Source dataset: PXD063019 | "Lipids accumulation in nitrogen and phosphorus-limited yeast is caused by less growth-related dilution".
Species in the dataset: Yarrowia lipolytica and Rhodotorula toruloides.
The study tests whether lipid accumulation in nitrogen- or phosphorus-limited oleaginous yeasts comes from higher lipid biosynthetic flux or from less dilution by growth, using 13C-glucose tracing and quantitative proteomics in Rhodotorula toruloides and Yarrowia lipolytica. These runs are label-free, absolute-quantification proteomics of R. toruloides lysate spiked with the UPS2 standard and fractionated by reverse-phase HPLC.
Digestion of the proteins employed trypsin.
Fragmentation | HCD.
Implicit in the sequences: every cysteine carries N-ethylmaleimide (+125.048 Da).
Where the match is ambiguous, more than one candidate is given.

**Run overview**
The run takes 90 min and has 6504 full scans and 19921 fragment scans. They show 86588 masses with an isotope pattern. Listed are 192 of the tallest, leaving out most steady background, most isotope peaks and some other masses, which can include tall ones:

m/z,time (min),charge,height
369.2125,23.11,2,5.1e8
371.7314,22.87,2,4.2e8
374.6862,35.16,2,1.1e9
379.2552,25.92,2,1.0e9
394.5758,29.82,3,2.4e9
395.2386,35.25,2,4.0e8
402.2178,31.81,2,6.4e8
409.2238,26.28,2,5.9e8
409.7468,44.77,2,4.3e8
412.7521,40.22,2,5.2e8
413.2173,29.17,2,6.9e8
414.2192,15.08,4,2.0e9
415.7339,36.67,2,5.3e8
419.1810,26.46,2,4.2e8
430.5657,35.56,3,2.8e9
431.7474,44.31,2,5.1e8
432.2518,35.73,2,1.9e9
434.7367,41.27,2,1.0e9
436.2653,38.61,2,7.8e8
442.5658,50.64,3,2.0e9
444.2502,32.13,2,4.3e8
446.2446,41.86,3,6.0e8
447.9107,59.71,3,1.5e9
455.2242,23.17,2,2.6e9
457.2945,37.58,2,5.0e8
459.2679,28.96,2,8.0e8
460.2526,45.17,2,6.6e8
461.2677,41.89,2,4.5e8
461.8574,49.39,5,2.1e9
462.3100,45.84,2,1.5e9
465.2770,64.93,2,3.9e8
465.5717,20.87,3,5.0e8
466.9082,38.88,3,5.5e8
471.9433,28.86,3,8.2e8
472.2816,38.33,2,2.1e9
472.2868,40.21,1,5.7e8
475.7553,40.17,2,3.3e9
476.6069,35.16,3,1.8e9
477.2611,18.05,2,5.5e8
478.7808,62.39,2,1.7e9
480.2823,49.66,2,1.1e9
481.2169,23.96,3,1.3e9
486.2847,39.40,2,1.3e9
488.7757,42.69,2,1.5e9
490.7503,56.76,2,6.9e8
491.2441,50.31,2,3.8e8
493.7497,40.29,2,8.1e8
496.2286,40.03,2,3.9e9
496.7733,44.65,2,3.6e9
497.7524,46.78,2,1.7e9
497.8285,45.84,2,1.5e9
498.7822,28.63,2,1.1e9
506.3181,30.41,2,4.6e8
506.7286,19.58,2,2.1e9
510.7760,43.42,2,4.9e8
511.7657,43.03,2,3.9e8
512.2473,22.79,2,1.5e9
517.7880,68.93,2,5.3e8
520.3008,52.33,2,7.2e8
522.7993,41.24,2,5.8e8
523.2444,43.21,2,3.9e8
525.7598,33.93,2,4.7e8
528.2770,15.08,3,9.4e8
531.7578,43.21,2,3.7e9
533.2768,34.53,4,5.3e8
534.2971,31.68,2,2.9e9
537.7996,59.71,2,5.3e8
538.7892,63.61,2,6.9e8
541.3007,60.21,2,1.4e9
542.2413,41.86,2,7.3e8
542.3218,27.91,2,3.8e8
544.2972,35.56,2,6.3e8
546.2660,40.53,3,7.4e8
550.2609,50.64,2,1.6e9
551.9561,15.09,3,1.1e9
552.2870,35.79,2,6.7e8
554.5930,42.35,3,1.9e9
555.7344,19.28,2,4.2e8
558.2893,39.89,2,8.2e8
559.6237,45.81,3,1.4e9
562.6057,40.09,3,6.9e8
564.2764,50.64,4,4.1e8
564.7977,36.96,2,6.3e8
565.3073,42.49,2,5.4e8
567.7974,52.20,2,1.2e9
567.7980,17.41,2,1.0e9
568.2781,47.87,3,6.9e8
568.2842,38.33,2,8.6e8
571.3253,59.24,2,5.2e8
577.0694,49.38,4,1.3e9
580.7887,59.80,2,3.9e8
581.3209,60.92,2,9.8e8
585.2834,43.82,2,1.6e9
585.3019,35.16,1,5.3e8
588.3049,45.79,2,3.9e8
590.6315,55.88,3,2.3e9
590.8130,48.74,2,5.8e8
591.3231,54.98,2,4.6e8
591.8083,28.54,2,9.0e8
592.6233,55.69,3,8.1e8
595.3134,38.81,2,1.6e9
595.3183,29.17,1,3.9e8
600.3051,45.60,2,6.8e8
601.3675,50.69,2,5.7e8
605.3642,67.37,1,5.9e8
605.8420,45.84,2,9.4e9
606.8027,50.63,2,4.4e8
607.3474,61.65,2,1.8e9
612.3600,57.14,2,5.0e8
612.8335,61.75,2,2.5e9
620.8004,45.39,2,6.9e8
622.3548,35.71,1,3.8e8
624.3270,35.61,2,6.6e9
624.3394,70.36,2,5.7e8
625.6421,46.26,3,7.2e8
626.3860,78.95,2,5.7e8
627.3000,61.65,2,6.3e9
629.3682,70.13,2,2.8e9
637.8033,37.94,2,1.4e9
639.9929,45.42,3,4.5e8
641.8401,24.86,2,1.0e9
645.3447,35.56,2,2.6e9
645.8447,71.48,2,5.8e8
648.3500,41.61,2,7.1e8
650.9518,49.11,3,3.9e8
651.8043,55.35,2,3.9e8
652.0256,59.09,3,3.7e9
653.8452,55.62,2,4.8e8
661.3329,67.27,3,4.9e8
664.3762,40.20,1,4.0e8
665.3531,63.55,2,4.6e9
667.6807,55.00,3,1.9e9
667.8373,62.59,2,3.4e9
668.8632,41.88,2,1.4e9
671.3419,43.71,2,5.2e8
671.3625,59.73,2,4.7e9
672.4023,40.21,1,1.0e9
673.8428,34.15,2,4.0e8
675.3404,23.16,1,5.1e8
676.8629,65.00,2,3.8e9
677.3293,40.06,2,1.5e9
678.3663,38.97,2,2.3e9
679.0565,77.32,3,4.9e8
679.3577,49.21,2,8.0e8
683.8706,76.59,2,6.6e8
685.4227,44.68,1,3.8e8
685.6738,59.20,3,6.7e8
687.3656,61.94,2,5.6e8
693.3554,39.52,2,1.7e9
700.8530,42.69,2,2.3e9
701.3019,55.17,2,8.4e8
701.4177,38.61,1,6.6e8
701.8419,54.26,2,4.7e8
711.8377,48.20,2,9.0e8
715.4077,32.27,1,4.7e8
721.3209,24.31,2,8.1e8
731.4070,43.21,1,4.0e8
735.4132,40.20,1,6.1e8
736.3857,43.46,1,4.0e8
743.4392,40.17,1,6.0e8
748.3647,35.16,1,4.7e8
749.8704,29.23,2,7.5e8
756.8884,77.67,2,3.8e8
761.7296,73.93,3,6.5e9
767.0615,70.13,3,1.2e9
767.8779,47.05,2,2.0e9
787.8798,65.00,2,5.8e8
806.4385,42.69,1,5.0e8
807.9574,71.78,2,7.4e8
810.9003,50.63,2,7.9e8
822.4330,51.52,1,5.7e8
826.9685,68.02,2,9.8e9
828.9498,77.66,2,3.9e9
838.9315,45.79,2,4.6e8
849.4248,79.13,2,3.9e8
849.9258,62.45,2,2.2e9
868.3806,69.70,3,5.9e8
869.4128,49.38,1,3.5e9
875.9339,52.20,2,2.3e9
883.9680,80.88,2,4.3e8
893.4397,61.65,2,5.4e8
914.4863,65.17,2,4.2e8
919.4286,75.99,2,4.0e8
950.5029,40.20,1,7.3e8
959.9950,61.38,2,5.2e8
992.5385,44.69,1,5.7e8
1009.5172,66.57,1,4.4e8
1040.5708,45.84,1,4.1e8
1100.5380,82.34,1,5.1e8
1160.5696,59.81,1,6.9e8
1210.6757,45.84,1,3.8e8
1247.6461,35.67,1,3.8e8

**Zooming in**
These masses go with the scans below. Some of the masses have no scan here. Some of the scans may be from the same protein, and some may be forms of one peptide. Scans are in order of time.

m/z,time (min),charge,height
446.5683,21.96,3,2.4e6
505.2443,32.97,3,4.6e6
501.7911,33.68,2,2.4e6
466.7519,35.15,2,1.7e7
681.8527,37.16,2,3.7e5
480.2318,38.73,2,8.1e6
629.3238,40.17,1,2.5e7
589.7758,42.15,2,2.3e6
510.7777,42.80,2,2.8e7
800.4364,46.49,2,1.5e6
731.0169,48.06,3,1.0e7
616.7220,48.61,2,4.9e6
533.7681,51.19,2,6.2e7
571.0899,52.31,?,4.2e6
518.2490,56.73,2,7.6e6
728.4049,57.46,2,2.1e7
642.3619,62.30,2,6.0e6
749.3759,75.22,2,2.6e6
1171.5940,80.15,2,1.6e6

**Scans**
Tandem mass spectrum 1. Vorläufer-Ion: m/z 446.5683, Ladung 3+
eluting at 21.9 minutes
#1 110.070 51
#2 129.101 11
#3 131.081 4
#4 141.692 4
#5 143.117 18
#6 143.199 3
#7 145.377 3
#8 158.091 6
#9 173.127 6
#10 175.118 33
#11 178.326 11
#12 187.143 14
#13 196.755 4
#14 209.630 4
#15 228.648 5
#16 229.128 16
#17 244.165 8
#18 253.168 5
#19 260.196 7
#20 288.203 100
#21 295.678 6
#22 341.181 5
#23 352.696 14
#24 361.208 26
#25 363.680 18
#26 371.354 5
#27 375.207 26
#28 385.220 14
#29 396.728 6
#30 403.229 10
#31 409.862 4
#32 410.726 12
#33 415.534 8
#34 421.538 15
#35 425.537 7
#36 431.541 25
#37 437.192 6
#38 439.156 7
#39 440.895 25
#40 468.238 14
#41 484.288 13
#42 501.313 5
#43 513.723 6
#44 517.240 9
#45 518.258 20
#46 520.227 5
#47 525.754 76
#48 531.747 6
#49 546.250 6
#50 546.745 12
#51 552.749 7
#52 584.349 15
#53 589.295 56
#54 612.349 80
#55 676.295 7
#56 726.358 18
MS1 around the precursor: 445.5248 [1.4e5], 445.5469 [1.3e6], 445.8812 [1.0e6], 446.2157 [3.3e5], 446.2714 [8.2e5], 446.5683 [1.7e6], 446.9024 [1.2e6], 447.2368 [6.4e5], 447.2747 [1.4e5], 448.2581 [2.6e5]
Likeliest peptide: LRDVQHADDLR (0.99)
Protein: BY PROTMAP: gi|472587622|gb|EMS25118.1| kinesin family member 4/7/21/27 [Rhodosporidium toruloides NP11] gi|647398671|emb|CDR42794.1| RHTO0S07e04192g1_1 [Rhodosporidium toruloides] (FGENESH: predicted gene_7.112, A0A0K3CKY8)
Ions assigned: 110.070 = imm H, 158.091 = y1-NH3, 175.118 = y1, 253.168 = b2-NH3, 288.203 = y2, 363.680 = y6(2+), 375.207 = b6(2+), 385.220 = b3, 403.229 = y3, 410.726 = b7(2+), 439.156 = int HADD, 440.895 = precursor-NH3(3+), 468.238 = b8(2+), 484.288 = b4, 517.240 = b9-NH3(2+), 518.258 = y4, 525.754 = b9(2+), 584.349 = a5, 589.295 = y5, 612.349 = b5, 726.358 = y6

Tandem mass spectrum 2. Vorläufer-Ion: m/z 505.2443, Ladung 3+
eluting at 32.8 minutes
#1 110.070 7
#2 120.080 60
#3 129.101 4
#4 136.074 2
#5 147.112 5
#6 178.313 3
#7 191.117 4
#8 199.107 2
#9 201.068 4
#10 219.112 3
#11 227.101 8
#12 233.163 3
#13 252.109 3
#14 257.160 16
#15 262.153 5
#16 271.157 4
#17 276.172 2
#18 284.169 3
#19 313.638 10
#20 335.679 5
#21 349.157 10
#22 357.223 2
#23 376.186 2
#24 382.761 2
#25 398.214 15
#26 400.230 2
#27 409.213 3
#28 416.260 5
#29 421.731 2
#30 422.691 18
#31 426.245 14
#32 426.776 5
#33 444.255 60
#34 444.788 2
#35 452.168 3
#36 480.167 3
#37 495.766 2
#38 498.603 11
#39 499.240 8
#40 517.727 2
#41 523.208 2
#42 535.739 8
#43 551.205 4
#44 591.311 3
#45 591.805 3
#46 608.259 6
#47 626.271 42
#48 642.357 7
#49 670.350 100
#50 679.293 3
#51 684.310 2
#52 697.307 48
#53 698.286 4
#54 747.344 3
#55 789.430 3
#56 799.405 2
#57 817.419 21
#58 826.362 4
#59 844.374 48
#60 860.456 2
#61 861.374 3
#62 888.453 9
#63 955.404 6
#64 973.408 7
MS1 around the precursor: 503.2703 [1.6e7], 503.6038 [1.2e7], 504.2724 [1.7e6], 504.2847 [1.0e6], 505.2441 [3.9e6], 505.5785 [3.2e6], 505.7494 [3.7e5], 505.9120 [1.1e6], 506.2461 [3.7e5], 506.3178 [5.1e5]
Likeliest peptide: RVTSPEFACGGHK (0.99)
Protein: ubiquitinyl hydrolase 1 (AAT19DRAFT_15125, A0A2T0A6B4)
Ions assigned: 110.070 = imm H, 120.080 = b2-NH3(2+), 129.101 = y1-H2O, 147.112 = y1, 191.117 = int FA-CO, 199.107 = int PE-CO, 219.112 = int FA, 227.101 = int PE, 252.109 = int GGH, 262.153 = b5-H2O(2+), 271.157 = b5(2+), 284.169 = y2, 313.638 = y5(2+), 335.679 = b6(2+), 349.157 = y6(2+), 357.223 = b3, 398.214 = y4, 409.213 = b7(2+), 416.260 = a4, 422.691 = y7(2+), 426.245 = b4-H2O, 444.255 = b4, 480.167 = int CGGH, 499.240 = precursor-H2O(3+), 535.739 = y9(2+), 626.271 = y5, 642.357 = a6, 670.350 = b6, 684.310 = b12(2+), 697.307 = y6, 799.405 = b7-H2O, 817.419 = b7, 844.374 = y7, 860.456 = a8, 888.453 = b8, 955.404 = y8-H2O, 973.408 = y8

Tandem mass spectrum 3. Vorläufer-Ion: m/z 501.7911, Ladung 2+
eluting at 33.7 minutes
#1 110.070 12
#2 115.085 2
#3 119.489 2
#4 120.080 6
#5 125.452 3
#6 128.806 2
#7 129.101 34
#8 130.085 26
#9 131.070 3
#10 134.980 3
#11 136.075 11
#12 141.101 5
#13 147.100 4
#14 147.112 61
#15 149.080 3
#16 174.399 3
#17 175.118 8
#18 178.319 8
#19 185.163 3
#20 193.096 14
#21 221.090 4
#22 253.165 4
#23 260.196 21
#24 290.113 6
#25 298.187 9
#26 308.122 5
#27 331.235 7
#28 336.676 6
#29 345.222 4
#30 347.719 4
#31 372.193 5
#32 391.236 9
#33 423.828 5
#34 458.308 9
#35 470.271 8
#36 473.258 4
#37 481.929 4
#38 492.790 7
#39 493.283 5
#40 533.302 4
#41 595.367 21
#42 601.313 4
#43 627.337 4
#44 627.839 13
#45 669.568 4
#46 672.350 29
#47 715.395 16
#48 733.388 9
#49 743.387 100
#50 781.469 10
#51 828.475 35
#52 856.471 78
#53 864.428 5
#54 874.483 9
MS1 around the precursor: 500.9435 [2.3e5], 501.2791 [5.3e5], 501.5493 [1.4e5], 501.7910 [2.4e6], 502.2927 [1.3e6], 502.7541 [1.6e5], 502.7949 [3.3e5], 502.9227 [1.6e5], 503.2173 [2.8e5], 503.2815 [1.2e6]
Likeliest peptide: LRAEMAALK (0.90)
Protein: BY PROTMAP: gi|472587622|gb|EMS25118.1| kinesin family member 4/7/21/27 [Rhodosporidium toruloides NP11] gi|647398671|emb|CDR42794.1| RHTO0S07e04192g1_1 [Rhodosporidium toruloides] (FGENESH: predicted gene_7.112, A0A0K3CKY8)
Ions assigned: 129.101 = y1-H2O, 130.085 = y1-NH3, 147.112 = y1, 253.165 = b2-NH3, 260.196 = y2, 331.235 = y3, 336.676 = b6(2+), 372.193 = b7(2+), 470.271 = b4, 492.790 = precursor-H2O(2+), 493.283 = precursor-NH3(2+), 533.302 = y5, 601.313 = b5, 672.350 = b6, 715.395 = a7, 733.388 = y7, 743.387 = b7, 828.475 = a8, 856.471 = b8
Likely also present: GYSVHIVAR/2 at m/z 501.28, with 175.118 = y1, 221.090 = b2, 308.122 = b3, 345.222 = y3, 458.308 = y4, 595.367 = y5, 781.469 = y7

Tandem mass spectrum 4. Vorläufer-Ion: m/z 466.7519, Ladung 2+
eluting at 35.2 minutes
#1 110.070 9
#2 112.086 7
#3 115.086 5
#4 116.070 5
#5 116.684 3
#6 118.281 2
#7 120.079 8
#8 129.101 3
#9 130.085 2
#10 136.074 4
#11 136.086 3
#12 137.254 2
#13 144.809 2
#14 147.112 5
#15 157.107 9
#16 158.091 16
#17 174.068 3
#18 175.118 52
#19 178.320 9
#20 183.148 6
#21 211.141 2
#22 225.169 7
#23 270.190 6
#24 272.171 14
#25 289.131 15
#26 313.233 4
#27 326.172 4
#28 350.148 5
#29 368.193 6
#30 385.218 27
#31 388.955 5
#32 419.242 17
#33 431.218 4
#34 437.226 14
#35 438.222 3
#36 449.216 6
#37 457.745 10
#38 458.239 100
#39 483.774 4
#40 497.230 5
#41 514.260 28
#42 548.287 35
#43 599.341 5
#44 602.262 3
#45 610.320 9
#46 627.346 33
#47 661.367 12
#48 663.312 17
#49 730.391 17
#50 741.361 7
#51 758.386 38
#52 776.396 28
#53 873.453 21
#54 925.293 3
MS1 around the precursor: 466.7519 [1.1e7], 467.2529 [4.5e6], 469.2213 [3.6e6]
Likeliest peptide: RLDELMR (0.95)
Protein: BY PROTMAP: gi|472587622|gb|EMS25118.1| kinesin family member 4/7/21/27 [Rhodosporidium toruloides NP11] gi|647398671|emb|CDR42794.1| RHTO0S07e04192g1_1 [Rhodosporidium toruloides] (FGENESH: predicted gene_7.112, A0A0K3CKY8)
Ions assigned: 112.086 = imm R-NH3, 157.107 = y1-H2O, 158.091 = y1-NH3, 175.118 = y1, 270.190 = b2, 289.131 = y2-NH3, 368.193 = b3-NH3, 385.218 = b3, 419.242 = y3, 457.745 = precursor-H2O(2+), 458.239 = precursor-NH3(2+), 497.230 = b4-NH3, 514.260 = b4, 548.287 = y4, 610.320 = b5-NH3, 627.346 = b5, 663.312 = y5, 730.391 = a6, 741.361 = b6-NH3, 758.386 = b6, 776.396 = y6

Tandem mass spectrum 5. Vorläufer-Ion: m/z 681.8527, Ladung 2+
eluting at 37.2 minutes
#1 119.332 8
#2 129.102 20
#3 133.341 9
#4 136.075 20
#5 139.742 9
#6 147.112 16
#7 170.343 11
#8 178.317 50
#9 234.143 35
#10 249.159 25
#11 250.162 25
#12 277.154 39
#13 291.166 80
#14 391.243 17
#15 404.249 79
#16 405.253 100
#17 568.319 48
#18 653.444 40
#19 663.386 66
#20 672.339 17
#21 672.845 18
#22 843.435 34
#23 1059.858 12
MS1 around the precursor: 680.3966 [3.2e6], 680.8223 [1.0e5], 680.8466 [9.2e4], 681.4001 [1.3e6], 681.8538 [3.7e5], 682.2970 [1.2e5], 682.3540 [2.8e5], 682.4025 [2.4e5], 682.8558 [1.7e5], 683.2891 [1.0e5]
Likeliest peptide: none found

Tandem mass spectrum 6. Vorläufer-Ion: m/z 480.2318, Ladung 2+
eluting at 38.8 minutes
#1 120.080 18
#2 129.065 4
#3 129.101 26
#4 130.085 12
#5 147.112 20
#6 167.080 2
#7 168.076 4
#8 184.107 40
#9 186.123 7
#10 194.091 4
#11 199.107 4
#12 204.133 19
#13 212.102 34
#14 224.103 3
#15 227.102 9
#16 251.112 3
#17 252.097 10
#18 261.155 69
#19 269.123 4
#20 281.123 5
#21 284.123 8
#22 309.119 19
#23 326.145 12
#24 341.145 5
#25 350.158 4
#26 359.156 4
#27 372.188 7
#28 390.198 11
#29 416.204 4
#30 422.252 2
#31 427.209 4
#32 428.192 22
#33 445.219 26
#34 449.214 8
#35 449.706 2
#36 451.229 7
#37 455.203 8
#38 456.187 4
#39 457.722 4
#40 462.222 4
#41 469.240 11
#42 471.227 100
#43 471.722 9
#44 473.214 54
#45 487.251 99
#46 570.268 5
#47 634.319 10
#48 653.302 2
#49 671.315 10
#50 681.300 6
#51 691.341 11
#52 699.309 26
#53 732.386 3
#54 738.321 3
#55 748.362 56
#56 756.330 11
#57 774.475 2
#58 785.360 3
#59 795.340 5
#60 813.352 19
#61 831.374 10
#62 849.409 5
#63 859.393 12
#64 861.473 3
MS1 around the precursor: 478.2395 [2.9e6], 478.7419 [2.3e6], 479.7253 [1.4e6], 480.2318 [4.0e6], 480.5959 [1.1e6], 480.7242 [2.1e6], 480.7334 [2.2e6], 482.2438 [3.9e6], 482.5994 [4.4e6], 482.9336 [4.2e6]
Likeliest peptide: unknown

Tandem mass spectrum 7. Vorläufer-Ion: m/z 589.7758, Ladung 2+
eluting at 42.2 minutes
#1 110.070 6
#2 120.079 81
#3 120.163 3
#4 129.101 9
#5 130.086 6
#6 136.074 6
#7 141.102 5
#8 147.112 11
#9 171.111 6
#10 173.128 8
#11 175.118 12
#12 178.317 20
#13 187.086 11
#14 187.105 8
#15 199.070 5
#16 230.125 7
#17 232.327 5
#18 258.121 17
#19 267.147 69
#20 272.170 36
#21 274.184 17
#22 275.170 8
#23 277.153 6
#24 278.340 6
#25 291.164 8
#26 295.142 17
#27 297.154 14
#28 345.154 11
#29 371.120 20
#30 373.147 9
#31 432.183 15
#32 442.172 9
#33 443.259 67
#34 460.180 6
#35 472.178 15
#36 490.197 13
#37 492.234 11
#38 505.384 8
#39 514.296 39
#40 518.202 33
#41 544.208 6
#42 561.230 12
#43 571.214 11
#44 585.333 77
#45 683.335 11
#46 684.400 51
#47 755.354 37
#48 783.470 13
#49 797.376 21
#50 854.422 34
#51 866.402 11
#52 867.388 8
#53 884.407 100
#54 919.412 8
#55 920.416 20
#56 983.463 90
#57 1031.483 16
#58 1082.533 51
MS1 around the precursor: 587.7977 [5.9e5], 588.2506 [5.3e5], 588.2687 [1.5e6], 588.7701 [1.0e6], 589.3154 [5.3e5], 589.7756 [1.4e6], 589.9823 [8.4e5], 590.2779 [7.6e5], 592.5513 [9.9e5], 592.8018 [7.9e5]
Likeliest peptide: FFSNGSTFSGK (0.95)
Protein: BY PROTMAP: gi|472587622|gb|EMS25118.1| kinesin family member 4/7/21/27 [Rhodosporidium toruloides NP11] gi|647398671|emb|CDR42794.1| RHTO0S07e04192g1_1 [Rhodosporidium toruloides] (FGENESH: predicted gene_7.112, A0A0K3CKY8)
Ions assigned: 120.079 = imm F, 129.101 = y1-H2O, 130.086 = y1-NH3, 147.112 = y1, 187.105 = y2-NH3, 267.147 = a2, 291.164 = y3, 295.142 = b2, 683.335 = y7, 797.376 = y8, 866.402 = y9-H2O, 867.388 = y9-NH3, 884.407 = y9, 1031.483 = y10

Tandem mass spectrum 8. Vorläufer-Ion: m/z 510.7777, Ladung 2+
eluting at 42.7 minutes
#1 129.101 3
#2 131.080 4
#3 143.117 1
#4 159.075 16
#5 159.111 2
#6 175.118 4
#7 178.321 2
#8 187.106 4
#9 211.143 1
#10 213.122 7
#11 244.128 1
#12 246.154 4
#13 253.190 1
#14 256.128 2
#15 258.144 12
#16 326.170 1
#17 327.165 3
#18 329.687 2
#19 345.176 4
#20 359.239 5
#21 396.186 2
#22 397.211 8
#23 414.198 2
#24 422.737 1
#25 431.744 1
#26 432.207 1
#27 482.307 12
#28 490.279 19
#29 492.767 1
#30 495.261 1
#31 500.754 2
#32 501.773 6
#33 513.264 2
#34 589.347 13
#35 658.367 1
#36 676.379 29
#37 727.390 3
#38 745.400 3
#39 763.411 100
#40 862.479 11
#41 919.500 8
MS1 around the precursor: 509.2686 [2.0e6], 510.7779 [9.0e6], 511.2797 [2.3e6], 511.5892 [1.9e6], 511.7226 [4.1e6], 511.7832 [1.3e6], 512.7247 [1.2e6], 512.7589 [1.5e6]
Likeliest peptide: TGVSSVMIAR (0.99)
Protein: RHTO0S03e08328g1_1 (RHTO0S_03e08328g, A0A061AL63)
Ions assigned: 131.080 = a2, 159.075 = b2, 159.111 = int VS-CO, 175.118 = y1, 187.106 = int VS, 244.128 = int GVS, 246.154 = y2, 258.144 = b3, 327.165 = b4-H2O, 329.687 = y6-H2O(2+), 345.176 = b4, 359.239 = y3, 414.198 = b5-H2O, 422.737 = y8-H2O(2+), 431.744 = y8(2+), 432.207 = b5, 490.279 = y4, 501.773 = precursor-H2O(2+), 513.264 = b6-H2O, 589.347 = y5, 658.367 = y6-H2O, 676.379 = y6, 745.400 = y7-H2O, 763.411 = y7, 862.479 = y8, 919.500 = y9

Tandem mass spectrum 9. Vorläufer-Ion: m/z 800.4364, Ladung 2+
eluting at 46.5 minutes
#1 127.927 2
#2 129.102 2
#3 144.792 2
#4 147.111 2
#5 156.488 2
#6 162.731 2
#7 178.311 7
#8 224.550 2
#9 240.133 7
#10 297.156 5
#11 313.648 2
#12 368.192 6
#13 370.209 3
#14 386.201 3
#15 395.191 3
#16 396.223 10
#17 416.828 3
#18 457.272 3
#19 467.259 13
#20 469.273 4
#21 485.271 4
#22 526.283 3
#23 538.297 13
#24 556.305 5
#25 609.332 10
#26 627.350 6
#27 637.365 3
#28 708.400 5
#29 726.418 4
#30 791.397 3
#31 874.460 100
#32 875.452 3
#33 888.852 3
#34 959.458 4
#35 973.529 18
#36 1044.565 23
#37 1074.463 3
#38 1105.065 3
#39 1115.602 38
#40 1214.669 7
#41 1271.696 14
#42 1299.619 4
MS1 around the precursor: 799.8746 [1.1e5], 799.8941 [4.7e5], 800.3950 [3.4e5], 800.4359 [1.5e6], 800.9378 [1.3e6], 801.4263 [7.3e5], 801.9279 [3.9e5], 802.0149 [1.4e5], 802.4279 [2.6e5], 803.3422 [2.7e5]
Likeliest peptide: ASVAGVAAVPGANTTSVK (0.90)
Protein: BY PROTMAP: gi|472587622|gb|EMS25118.1| kinesin family member 4/7/21/27 [Rhodosporidium toruloides NP11] gi|647398671|emb|CDR42794.1| RHTO0S07e04192g1_1 [Rhodosporidium toruloides] (FGENESH: predicted gene_7.112, A0A0K3CKY8)
Ions assigned: 129.102 = y1-H2O, 147.111 = y1, 240.133 = b3-H2O, 368.192 = b5-H2O, 386.201 = b5, 457.272 = a6, 467.259 = b6-H2O, 485.271 = b6, 538.297 = b7-H2O, 556.305 = b7, 609.332 = b8-H2O, 627.350 = b8, 708.400 = b9-H2O, 726.418 = b9, 874.460 = y9, 973.529 = y10, 1044.565 = y11, 1115.602 = y12, 1214.669 = y13, 1271.696 = y14

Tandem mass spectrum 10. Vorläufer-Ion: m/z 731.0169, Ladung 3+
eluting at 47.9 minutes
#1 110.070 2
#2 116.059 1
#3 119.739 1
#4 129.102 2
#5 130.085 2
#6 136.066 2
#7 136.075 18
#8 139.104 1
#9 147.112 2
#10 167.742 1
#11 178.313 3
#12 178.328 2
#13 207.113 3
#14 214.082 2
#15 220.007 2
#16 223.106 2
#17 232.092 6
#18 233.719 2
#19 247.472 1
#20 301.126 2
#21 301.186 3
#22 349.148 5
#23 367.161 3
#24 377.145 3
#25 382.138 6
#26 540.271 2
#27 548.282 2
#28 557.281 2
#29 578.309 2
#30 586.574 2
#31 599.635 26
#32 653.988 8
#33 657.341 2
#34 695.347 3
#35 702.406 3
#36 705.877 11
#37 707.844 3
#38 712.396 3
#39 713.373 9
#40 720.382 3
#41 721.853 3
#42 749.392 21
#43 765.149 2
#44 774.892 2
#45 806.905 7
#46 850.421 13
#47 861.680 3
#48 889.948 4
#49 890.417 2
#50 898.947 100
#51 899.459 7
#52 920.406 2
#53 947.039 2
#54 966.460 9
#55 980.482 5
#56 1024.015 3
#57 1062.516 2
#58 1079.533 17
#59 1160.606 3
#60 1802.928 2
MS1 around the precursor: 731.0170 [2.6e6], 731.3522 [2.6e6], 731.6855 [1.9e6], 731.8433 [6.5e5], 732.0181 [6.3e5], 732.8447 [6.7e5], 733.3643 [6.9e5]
Likeliest peptide: SGSYPSDSPSLESFQRPPPR (0.90)
Protein: FGENESH: predicted gene_17.133 protein (FGENESH: predicted gene_17.133, A0A0K3CP68)
Ions assigned: 136.075 = imm Y, 214.082 = b3-H2O, 232.092 = b3, 377.145 = b4-H2O, 548.282 = y9-H2O(2+), 653.988 = y17(3+), 705.877 = y12(2+), 749.392 = y13(2+), 806.905 = y14(2+), 850.421 = y15(2+), 889.948 = y16-H2O(2+), 898.947 = y16(2+), 980.482 = y17(2+)

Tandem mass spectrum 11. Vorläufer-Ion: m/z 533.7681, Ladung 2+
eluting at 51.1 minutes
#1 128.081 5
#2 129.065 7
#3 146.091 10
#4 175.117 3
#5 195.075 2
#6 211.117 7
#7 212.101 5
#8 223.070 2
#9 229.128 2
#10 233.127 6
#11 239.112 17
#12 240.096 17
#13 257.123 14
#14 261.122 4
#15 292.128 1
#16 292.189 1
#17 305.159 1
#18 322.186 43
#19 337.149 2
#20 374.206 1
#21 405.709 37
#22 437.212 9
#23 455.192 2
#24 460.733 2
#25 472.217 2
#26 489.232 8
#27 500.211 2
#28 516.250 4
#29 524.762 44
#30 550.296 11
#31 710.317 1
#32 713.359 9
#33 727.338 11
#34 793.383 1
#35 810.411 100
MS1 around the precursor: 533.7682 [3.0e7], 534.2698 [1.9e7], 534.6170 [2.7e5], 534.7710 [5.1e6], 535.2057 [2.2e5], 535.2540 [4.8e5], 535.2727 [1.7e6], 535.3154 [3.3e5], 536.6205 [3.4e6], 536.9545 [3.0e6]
Likeliest peptide: QQPYLDFR (0.99)
Protein: ubiquitinyl hydrolase 1 (AAT19DRAFT_15125, A0A2T0A6B4)
Ions assigned: 175.117 = y1, 229.128 = a2, 233.127 = int PY-CO, 239.112 = b2-H2O, 240.096 = b2-NH3, 257.123 = b2, 261.122 = int PY, 305.159 = y2-NH3, 322.186 = y2, 337.149 = b3-NH3, 374.206 = int PYL, 405.709 = y6(2+), 437.212 = y3, 460.733 = y7-H2O(2+), 489.232 = int PYLD, 500.211 = b4-NH3, 524.762 = precursor-H2O(2+), 550.296 = y4, 713.359 = y5, 727.338 = b6-H2O, 793.383 = y6-NH3, 810.411 = y6

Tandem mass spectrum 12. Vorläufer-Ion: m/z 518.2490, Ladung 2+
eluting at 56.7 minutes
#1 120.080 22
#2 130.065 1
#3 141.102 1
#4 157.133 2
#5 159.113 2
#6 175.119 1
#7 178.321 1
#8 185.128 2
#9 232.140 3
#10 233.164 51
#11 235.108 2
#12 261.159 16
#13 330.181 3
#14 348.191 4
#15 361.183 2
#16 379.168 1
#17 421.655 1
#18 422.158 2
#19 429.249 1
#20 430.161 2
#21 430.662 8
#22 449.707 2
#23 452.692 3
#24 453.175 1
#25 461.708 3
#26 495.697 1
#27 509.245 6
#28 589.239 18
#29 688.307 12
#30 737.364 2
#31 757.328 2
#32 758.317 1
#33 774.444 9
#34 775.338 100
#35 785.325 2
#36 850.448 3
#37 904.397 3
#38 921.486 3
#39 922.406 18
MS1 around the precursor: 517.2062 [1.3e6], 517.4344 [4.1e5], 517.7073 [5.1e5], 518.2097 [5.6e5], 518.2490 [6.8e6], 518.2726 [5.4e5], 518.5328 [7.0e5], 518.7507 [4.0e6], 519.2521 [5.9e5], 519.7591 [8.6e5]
Likeliest peptide: LFSVCEGR (0.99)
Protein: ubiquitinyl hydrolase 1 (AAT19DRAFT_15125, A0A2T0A6B4)
Ions assigned: 120.080 = imm F, 175.119 = y1, 232.140 = y2, 233.164 = a2, 235.108 = int FS, 261.159 = b2, 330.181 = b3-H2O, 348.191 = b3, 361.183 = y3, 379.168 = y6-H2O(2+), 429.249 = b4-H2O, 461.708 = y7(2+), 509.245 = precursor-H2O(2+), 589.239 = y4, 688.307 = y5, 757.328 = y6-H2O, 758.317 = y6-NH3, 775.338 = y6, 904.397 = y7-H2O, 922.406 = y7

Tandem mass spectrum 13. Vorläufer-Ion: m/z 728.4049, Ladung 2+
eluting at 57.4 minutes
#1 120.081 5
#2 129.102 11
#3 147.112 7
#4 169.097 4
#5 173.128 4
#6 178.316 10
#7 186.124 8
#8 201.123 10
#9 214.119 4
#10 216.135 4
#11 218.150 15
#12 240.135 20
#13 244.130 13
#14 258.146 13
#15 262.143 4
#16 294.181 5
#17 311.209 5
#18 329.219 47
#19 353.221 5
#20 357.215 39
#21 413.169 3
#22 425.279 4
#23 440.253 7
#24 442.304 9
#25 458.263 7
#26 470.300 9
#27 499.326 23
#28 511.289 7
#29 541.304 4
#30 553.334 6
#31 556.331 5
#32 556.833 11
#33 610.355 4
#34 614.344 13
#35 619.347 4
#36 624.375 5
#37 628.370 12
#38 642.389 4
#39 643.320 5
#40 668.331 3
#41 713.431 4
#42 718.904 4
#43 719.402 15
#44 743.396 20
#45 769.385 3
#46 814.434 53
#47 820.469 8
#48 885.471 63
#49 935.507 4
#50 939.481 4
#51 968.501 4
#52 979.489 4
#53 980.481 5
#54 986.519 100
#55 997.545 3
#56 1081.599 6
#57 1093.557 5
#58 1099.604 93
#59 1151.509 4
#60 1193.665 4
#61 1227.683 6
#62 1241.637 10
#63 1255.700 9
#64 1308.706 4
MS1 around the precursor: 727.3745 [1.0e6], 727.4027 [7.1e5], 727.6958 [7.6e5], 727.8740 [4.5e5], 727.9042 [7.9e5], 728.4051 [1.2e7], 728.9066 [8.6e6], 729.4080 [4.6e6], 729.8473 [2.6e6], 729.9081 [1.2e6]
Likeliest peptide: LSGVLTAADEPAIAK (0.99)
Protein: Serine/threonine-protein phosphatase 2A activator (FGENESH: predicted gene_1.771, A0A0K3C8W0)
Ions assigned: 129.102 = y1-H2O, 147.112 = y1, 169.097 = int PA, 173.128 = a2, 201.123 = b2, 218.150 = y2, 240.135 = b3-H2O, 244.130 = int SGV, 258.146 = b3, 329.219 = a4, 353.221 = int PAIA, 357.215 = b4, 413.169 = int ADEP, 442.304 = a5, 470.300 = b5, 499.326 = y5, 541.304 = y11-H2O(2+), 553.334 = b6-H2O, 610.355 = y6-H2O, 619.347 = y13-H2O(2+), 624.375 = b7-H2O, 628.370 = y6, 642.389 = b7, 719.402 = precursor-H2O(2+), 743.396 = y7, 814.434 = y8, 885.471 = y9, 939.481 = b10-H2O, 968.501 = y10-H2O, 986.519 = y10, 1081.599 = y11-H2O, 1099.604 = y11, 1255.700 = y13

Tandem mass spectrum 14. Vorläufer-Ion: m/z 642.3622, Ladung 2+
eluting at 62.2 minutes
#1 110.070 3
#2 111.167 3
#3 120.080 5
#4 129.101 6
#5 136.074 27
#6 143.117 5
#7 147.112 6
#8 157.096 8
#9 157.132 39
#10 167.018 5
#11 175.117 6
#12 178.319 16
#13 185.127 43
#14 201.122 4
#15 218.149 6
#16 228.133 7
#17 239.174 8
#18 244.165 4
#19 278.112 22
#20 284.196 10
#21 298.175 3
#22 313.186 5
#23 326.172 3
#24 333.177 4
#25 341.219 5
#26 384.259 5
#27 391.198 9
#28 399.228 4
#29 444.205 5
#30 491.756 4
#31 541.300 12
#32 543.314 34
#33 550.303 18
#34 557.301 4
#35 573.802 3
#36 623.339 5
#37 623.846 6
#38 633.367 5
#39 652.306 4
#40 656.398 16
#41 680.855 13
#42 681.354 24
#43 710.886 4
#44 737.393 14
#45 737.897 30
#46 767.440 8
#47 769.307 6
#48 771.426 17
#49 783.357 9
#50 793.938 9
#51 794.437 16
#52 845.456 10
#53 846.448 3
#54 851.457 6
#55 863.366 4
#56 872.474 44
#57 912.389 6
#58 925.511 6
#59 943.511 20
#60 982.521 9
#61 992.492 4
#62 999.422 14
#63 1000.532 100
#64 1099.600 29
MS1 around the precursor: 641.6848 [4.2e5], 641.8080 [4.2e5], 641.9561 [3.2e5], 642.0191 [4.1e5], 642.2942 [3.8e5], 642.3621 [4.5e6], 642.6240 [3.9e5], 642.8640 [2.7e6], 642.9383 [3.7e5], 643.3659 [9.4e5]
Likeliest peptide: ALVGATDLPIDAK (0.99)
Protein: RHTO0S03e08328g1_1 (RHTO0S_03e08328g, A0A061AL63)
Ions assigned: 129.101 = y1-H2O, 147.112 = y1, 157.096 = int VG, 157.132 = a2, 185.127 = b2, 201.122 = y2-NH3, 218.149 = y2, 228.133 = int VGA, 284.196 = b3, 326.172 = int DLP, 333.177 = y3, 341.219 = b4, 541.300 = y11-H2O(2+), 543.314 = y5, 550.303 = y11(2+), 656.398 = y6, 771.426 = y7, 872.474 = y8, 943.511 = y9, 982.521 = y10-H2O, 1000.532 = y10, 1099.600 = y11

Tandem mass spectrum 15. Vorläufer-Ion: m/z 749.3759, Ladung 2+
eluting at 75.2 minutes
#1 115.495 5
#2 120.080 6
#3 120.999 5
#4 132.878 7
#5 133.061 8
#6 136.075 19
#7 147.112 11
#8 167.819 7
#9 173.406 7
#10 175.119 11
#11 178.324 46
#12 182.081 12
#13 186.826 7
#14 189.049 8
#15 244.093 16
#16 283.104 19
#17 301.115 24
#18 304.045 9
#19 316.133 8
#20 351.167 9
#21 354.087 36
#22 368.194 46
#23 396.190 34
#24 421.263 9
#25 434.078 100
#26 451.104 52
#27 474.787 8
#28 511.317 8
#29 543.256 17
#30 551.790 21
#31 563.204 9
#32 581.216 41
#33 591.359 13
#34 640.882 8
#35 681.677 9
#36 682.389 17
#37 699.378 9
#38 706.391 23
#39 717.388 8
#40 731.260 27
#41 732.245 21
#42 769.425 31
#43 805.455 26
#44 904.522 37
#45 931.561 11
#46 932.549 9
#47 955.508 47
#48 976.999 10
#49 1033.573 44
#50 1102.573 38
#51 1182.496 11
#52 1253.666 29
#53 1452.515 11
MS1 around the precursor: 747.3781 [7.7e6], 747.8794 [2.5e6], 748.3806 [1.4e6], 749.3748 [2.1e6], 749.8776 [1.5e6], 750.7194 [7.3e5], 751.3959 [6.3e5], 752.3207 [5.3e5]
Likeliest peptide: [Gln->pyro-Glu]-QGNIFWSGLHEVK (0.90)
Protein: BY PROTMAP: gi|472587622|gb|EMS25118.1| kinesin family member 4/7/21/27 [Rhodosporidium toruloides NP11] gi|647398671|emb|CDR42794.1| RHTO0S07e04192g1_1 [Rhodosporidium toruloides] (FGENESH: predicted gene_7.112, A0A0K3CKY8)
Ions assigned: 120.080 = imm F, 147.112 = y1, 283.104 = b3, 368.194 = a4, 396.190 = b4, 543.256 = b5, 551.790 = y9(2+), 682.389 = y6, 769.425 = y7, 955.508 = y8, 1102.573 = y9

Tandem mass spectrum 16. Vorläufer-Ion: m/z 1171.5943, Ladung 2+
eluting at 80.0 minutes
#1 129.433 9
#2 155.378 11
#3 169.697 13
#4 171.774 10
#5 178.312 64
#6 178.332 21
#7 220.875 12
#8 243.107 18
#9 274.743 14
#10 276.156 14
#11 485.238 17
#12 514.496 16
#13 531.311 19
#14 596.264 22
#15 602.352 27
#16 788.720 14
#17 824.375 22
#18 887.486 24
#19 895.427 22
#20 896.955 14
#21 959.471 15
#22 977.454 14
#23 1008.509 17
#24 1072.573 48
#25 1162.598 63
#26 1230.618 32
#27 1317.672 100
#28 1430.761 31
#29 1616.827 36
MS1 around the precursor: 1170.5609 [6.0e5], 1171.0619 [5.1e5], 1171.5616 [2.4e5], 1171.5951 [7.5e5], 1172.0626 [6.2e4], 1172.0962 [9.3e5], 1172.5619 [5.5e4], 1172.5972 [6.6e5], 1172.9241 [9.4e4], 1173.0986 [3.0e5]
Likeliest peptide: QLENQLDALSSAGQADVAAAIEK (0.90)
Protein: BY PROTMAP: gi|472587622|gb|EMS25118.1| kinesin family member 4/7/21/27 [Rhodosporidium toruloides NP11] gi|647398671|emb|CDR42794.1| RHTO0S07e04192g1_1 [Rhodosporidium toruloides] (FGENESH: predicted gene_7.112, A0A0K3CKY8)
Ions assigned: 243.107 = int NQ, 276.156 = y2, 485.238 = b4, 531.311 = y5, 596.264 = b5-NH3, 602.352 = y6, 824.375 = b7-NH3, 887.486 = y9, 895.427 = b8-NH3, 1008.509 = b9-NH3, 1072.573 = y11, 1162.598 = precursor-H2O(2+), 1230.618 = y13, 1317.672 = y14, 1430.761 = y15, 1616.827 = y17

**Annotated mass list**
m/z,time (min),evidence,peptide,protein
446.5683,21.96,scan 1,LRDVQHADDLR,BY PROTMAP: gi|472587622|gb|EMS25118.1| kinesin family member 4/7/21/27 [Rhodosporidium toruloides NP11] gi|647398671|emb|CDR42794.1| RHTO0S07e04192g1_1 [Rhodosporidium toruloides] (A0A0K3CKY8)
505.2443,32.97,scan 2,RVTSPEFACGGHK,ubiquitinyl hydrolase 1 (A0A2T0A6B4)
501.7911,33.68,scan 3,LRAEMAALK,BY PROTMAP: gi|472587622|gb|EMS25118.1| kinesin family member 4/7/21/27 [Rhodosporidium toruloides NP11] gi|647398671|emb|CDR42794.1| RHTO0S07e04192g1_1 [Rhodosporidium toruloides] (A0A0K3CKY8)
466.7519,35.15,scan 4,RLDELMR,BY PROTMAP: gi|472587622|gb|EMS25118.1| kinesin family member 4/7/21/27 [Rhodosporidium toruloides NP11] gi|647398671|emb|CDR42794.1| RHTO0S07e04192g1_1 [Rhodosporidium toruloides] (A0A0K3CKY8)
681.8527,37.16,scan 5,no label,-
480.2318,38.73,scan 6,no label,-
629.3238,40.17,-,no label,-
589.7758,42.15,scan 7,FFSNGSTFSGK,BY PROTMAP: gi|472587622|gb|EMS25118.1| kinesin family member 4/7/21/27 [Rhodosporidium toruloides NP11] gi|647398671|emb|CDR42794.1| RHTO0S07e04192g1_1 [Rhodosporidium toruloides] (A0A0K3CKY8)
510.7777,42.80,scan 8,TGVSSVMIAR,RHTO0S03e08328g1_1 (A0A061AL63)
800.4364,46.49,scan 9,ASVAGVAAVPGANTTSVK,BY PROTMAP: gi|472587622|gb|EMS25118.1| kinesin family member 4/7/21/27 [Rhodosporidium toruloides NP11] gi|647398671|emb|CDR42794.1| RHTO0S07e04192g1_1 [Rhodosporidium toruloides] (A0A0K3CKY8)
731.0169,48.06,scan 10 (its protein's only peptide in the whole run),SGSYPSDSPSLESFQRPPPR,FGENESH: predicted gene_17.133 protein (A0A0K3CP68) (rests on one peptide)
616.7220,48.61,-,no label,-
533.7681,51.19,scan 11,QQPYLDFR,ubiquitinyl hydrolase 1 (A0A2T0A6B4)
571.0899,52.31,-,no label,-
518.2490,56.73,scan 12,LFSVCEGR,ubiquitinyl hydrolase 1 (A0A2T0A6B4)
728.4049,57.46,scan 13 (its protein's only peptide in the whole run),LSGVLTAADEPAIAK,Serine/threonine-protein phosphatase 2A activator (A0A0K3C8W0) (rests on one peptide)
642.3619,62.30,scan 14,ALVGATDLPIDAK,RHTO0S03e08328g1_1 (A0A061AL63)
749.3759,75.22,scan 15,[Gln->pyro-Glu]-QGNIFWSGLHEVK,BY PROTMAP: gi|472587622|gb|EMS25118.1| kinesin family member 4/7/21/27 [Rhodosporidium toruloides NP11] gi|647398671|emb|CDR42794.1| RHTO0S07e04192g1_1 [Rhodosporidium toruloides] (A0A0K3CKY8)
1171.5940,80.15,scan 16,QLENQLDALSSAGQADVAAAIEK,BY PROTMAP: gi|472587622|gb|EMS25118.1| kinesin family member 4/7/21/27 [Rhodosporidium toruloides NP11] gi|647398671|emb|CDR42794.1| RHTO0S07e04192g1_1 [Rhodosporidium toruloides] (A0A0K3CKY8)

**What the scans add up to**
- Scans 1, 3, 4, 7, 9, 15 and 16: 7 peptides of BY PROTMAP: gi|472587622|gb|EMS25118.1| kinesin family member 4/7/21/27 [Rhodosporidium toruloides NP11] gi|647398671|emb|CDR42794.1| RHTO0S07e04192g1_1 [Rhodosporidium toruloides] (FGENESH: predicted gene_7.112, A0A0K3CKY8). These scans cover residues 13-30, 219-231, 485-493, 1132-1138, 1312-1322, 1345-1367 and 2031-2041 of its 2243 residues.
- Scans 2, 11 and 12: 3 peptides of ubiquitinyl hydrolase 1 (AAT19DRAFT_15125, A0A2T0A6B4). These scans cover residues 103-115, 195-202 and 659-666 of its 1166 residues.
- Scans 8 and 14: 2 peptides of RHTO0S03e08328g1_1 (RHTO0S_03e08328g, A0A061AL63). These scans cover residues 211-223 and 363-372 of its 488 residues.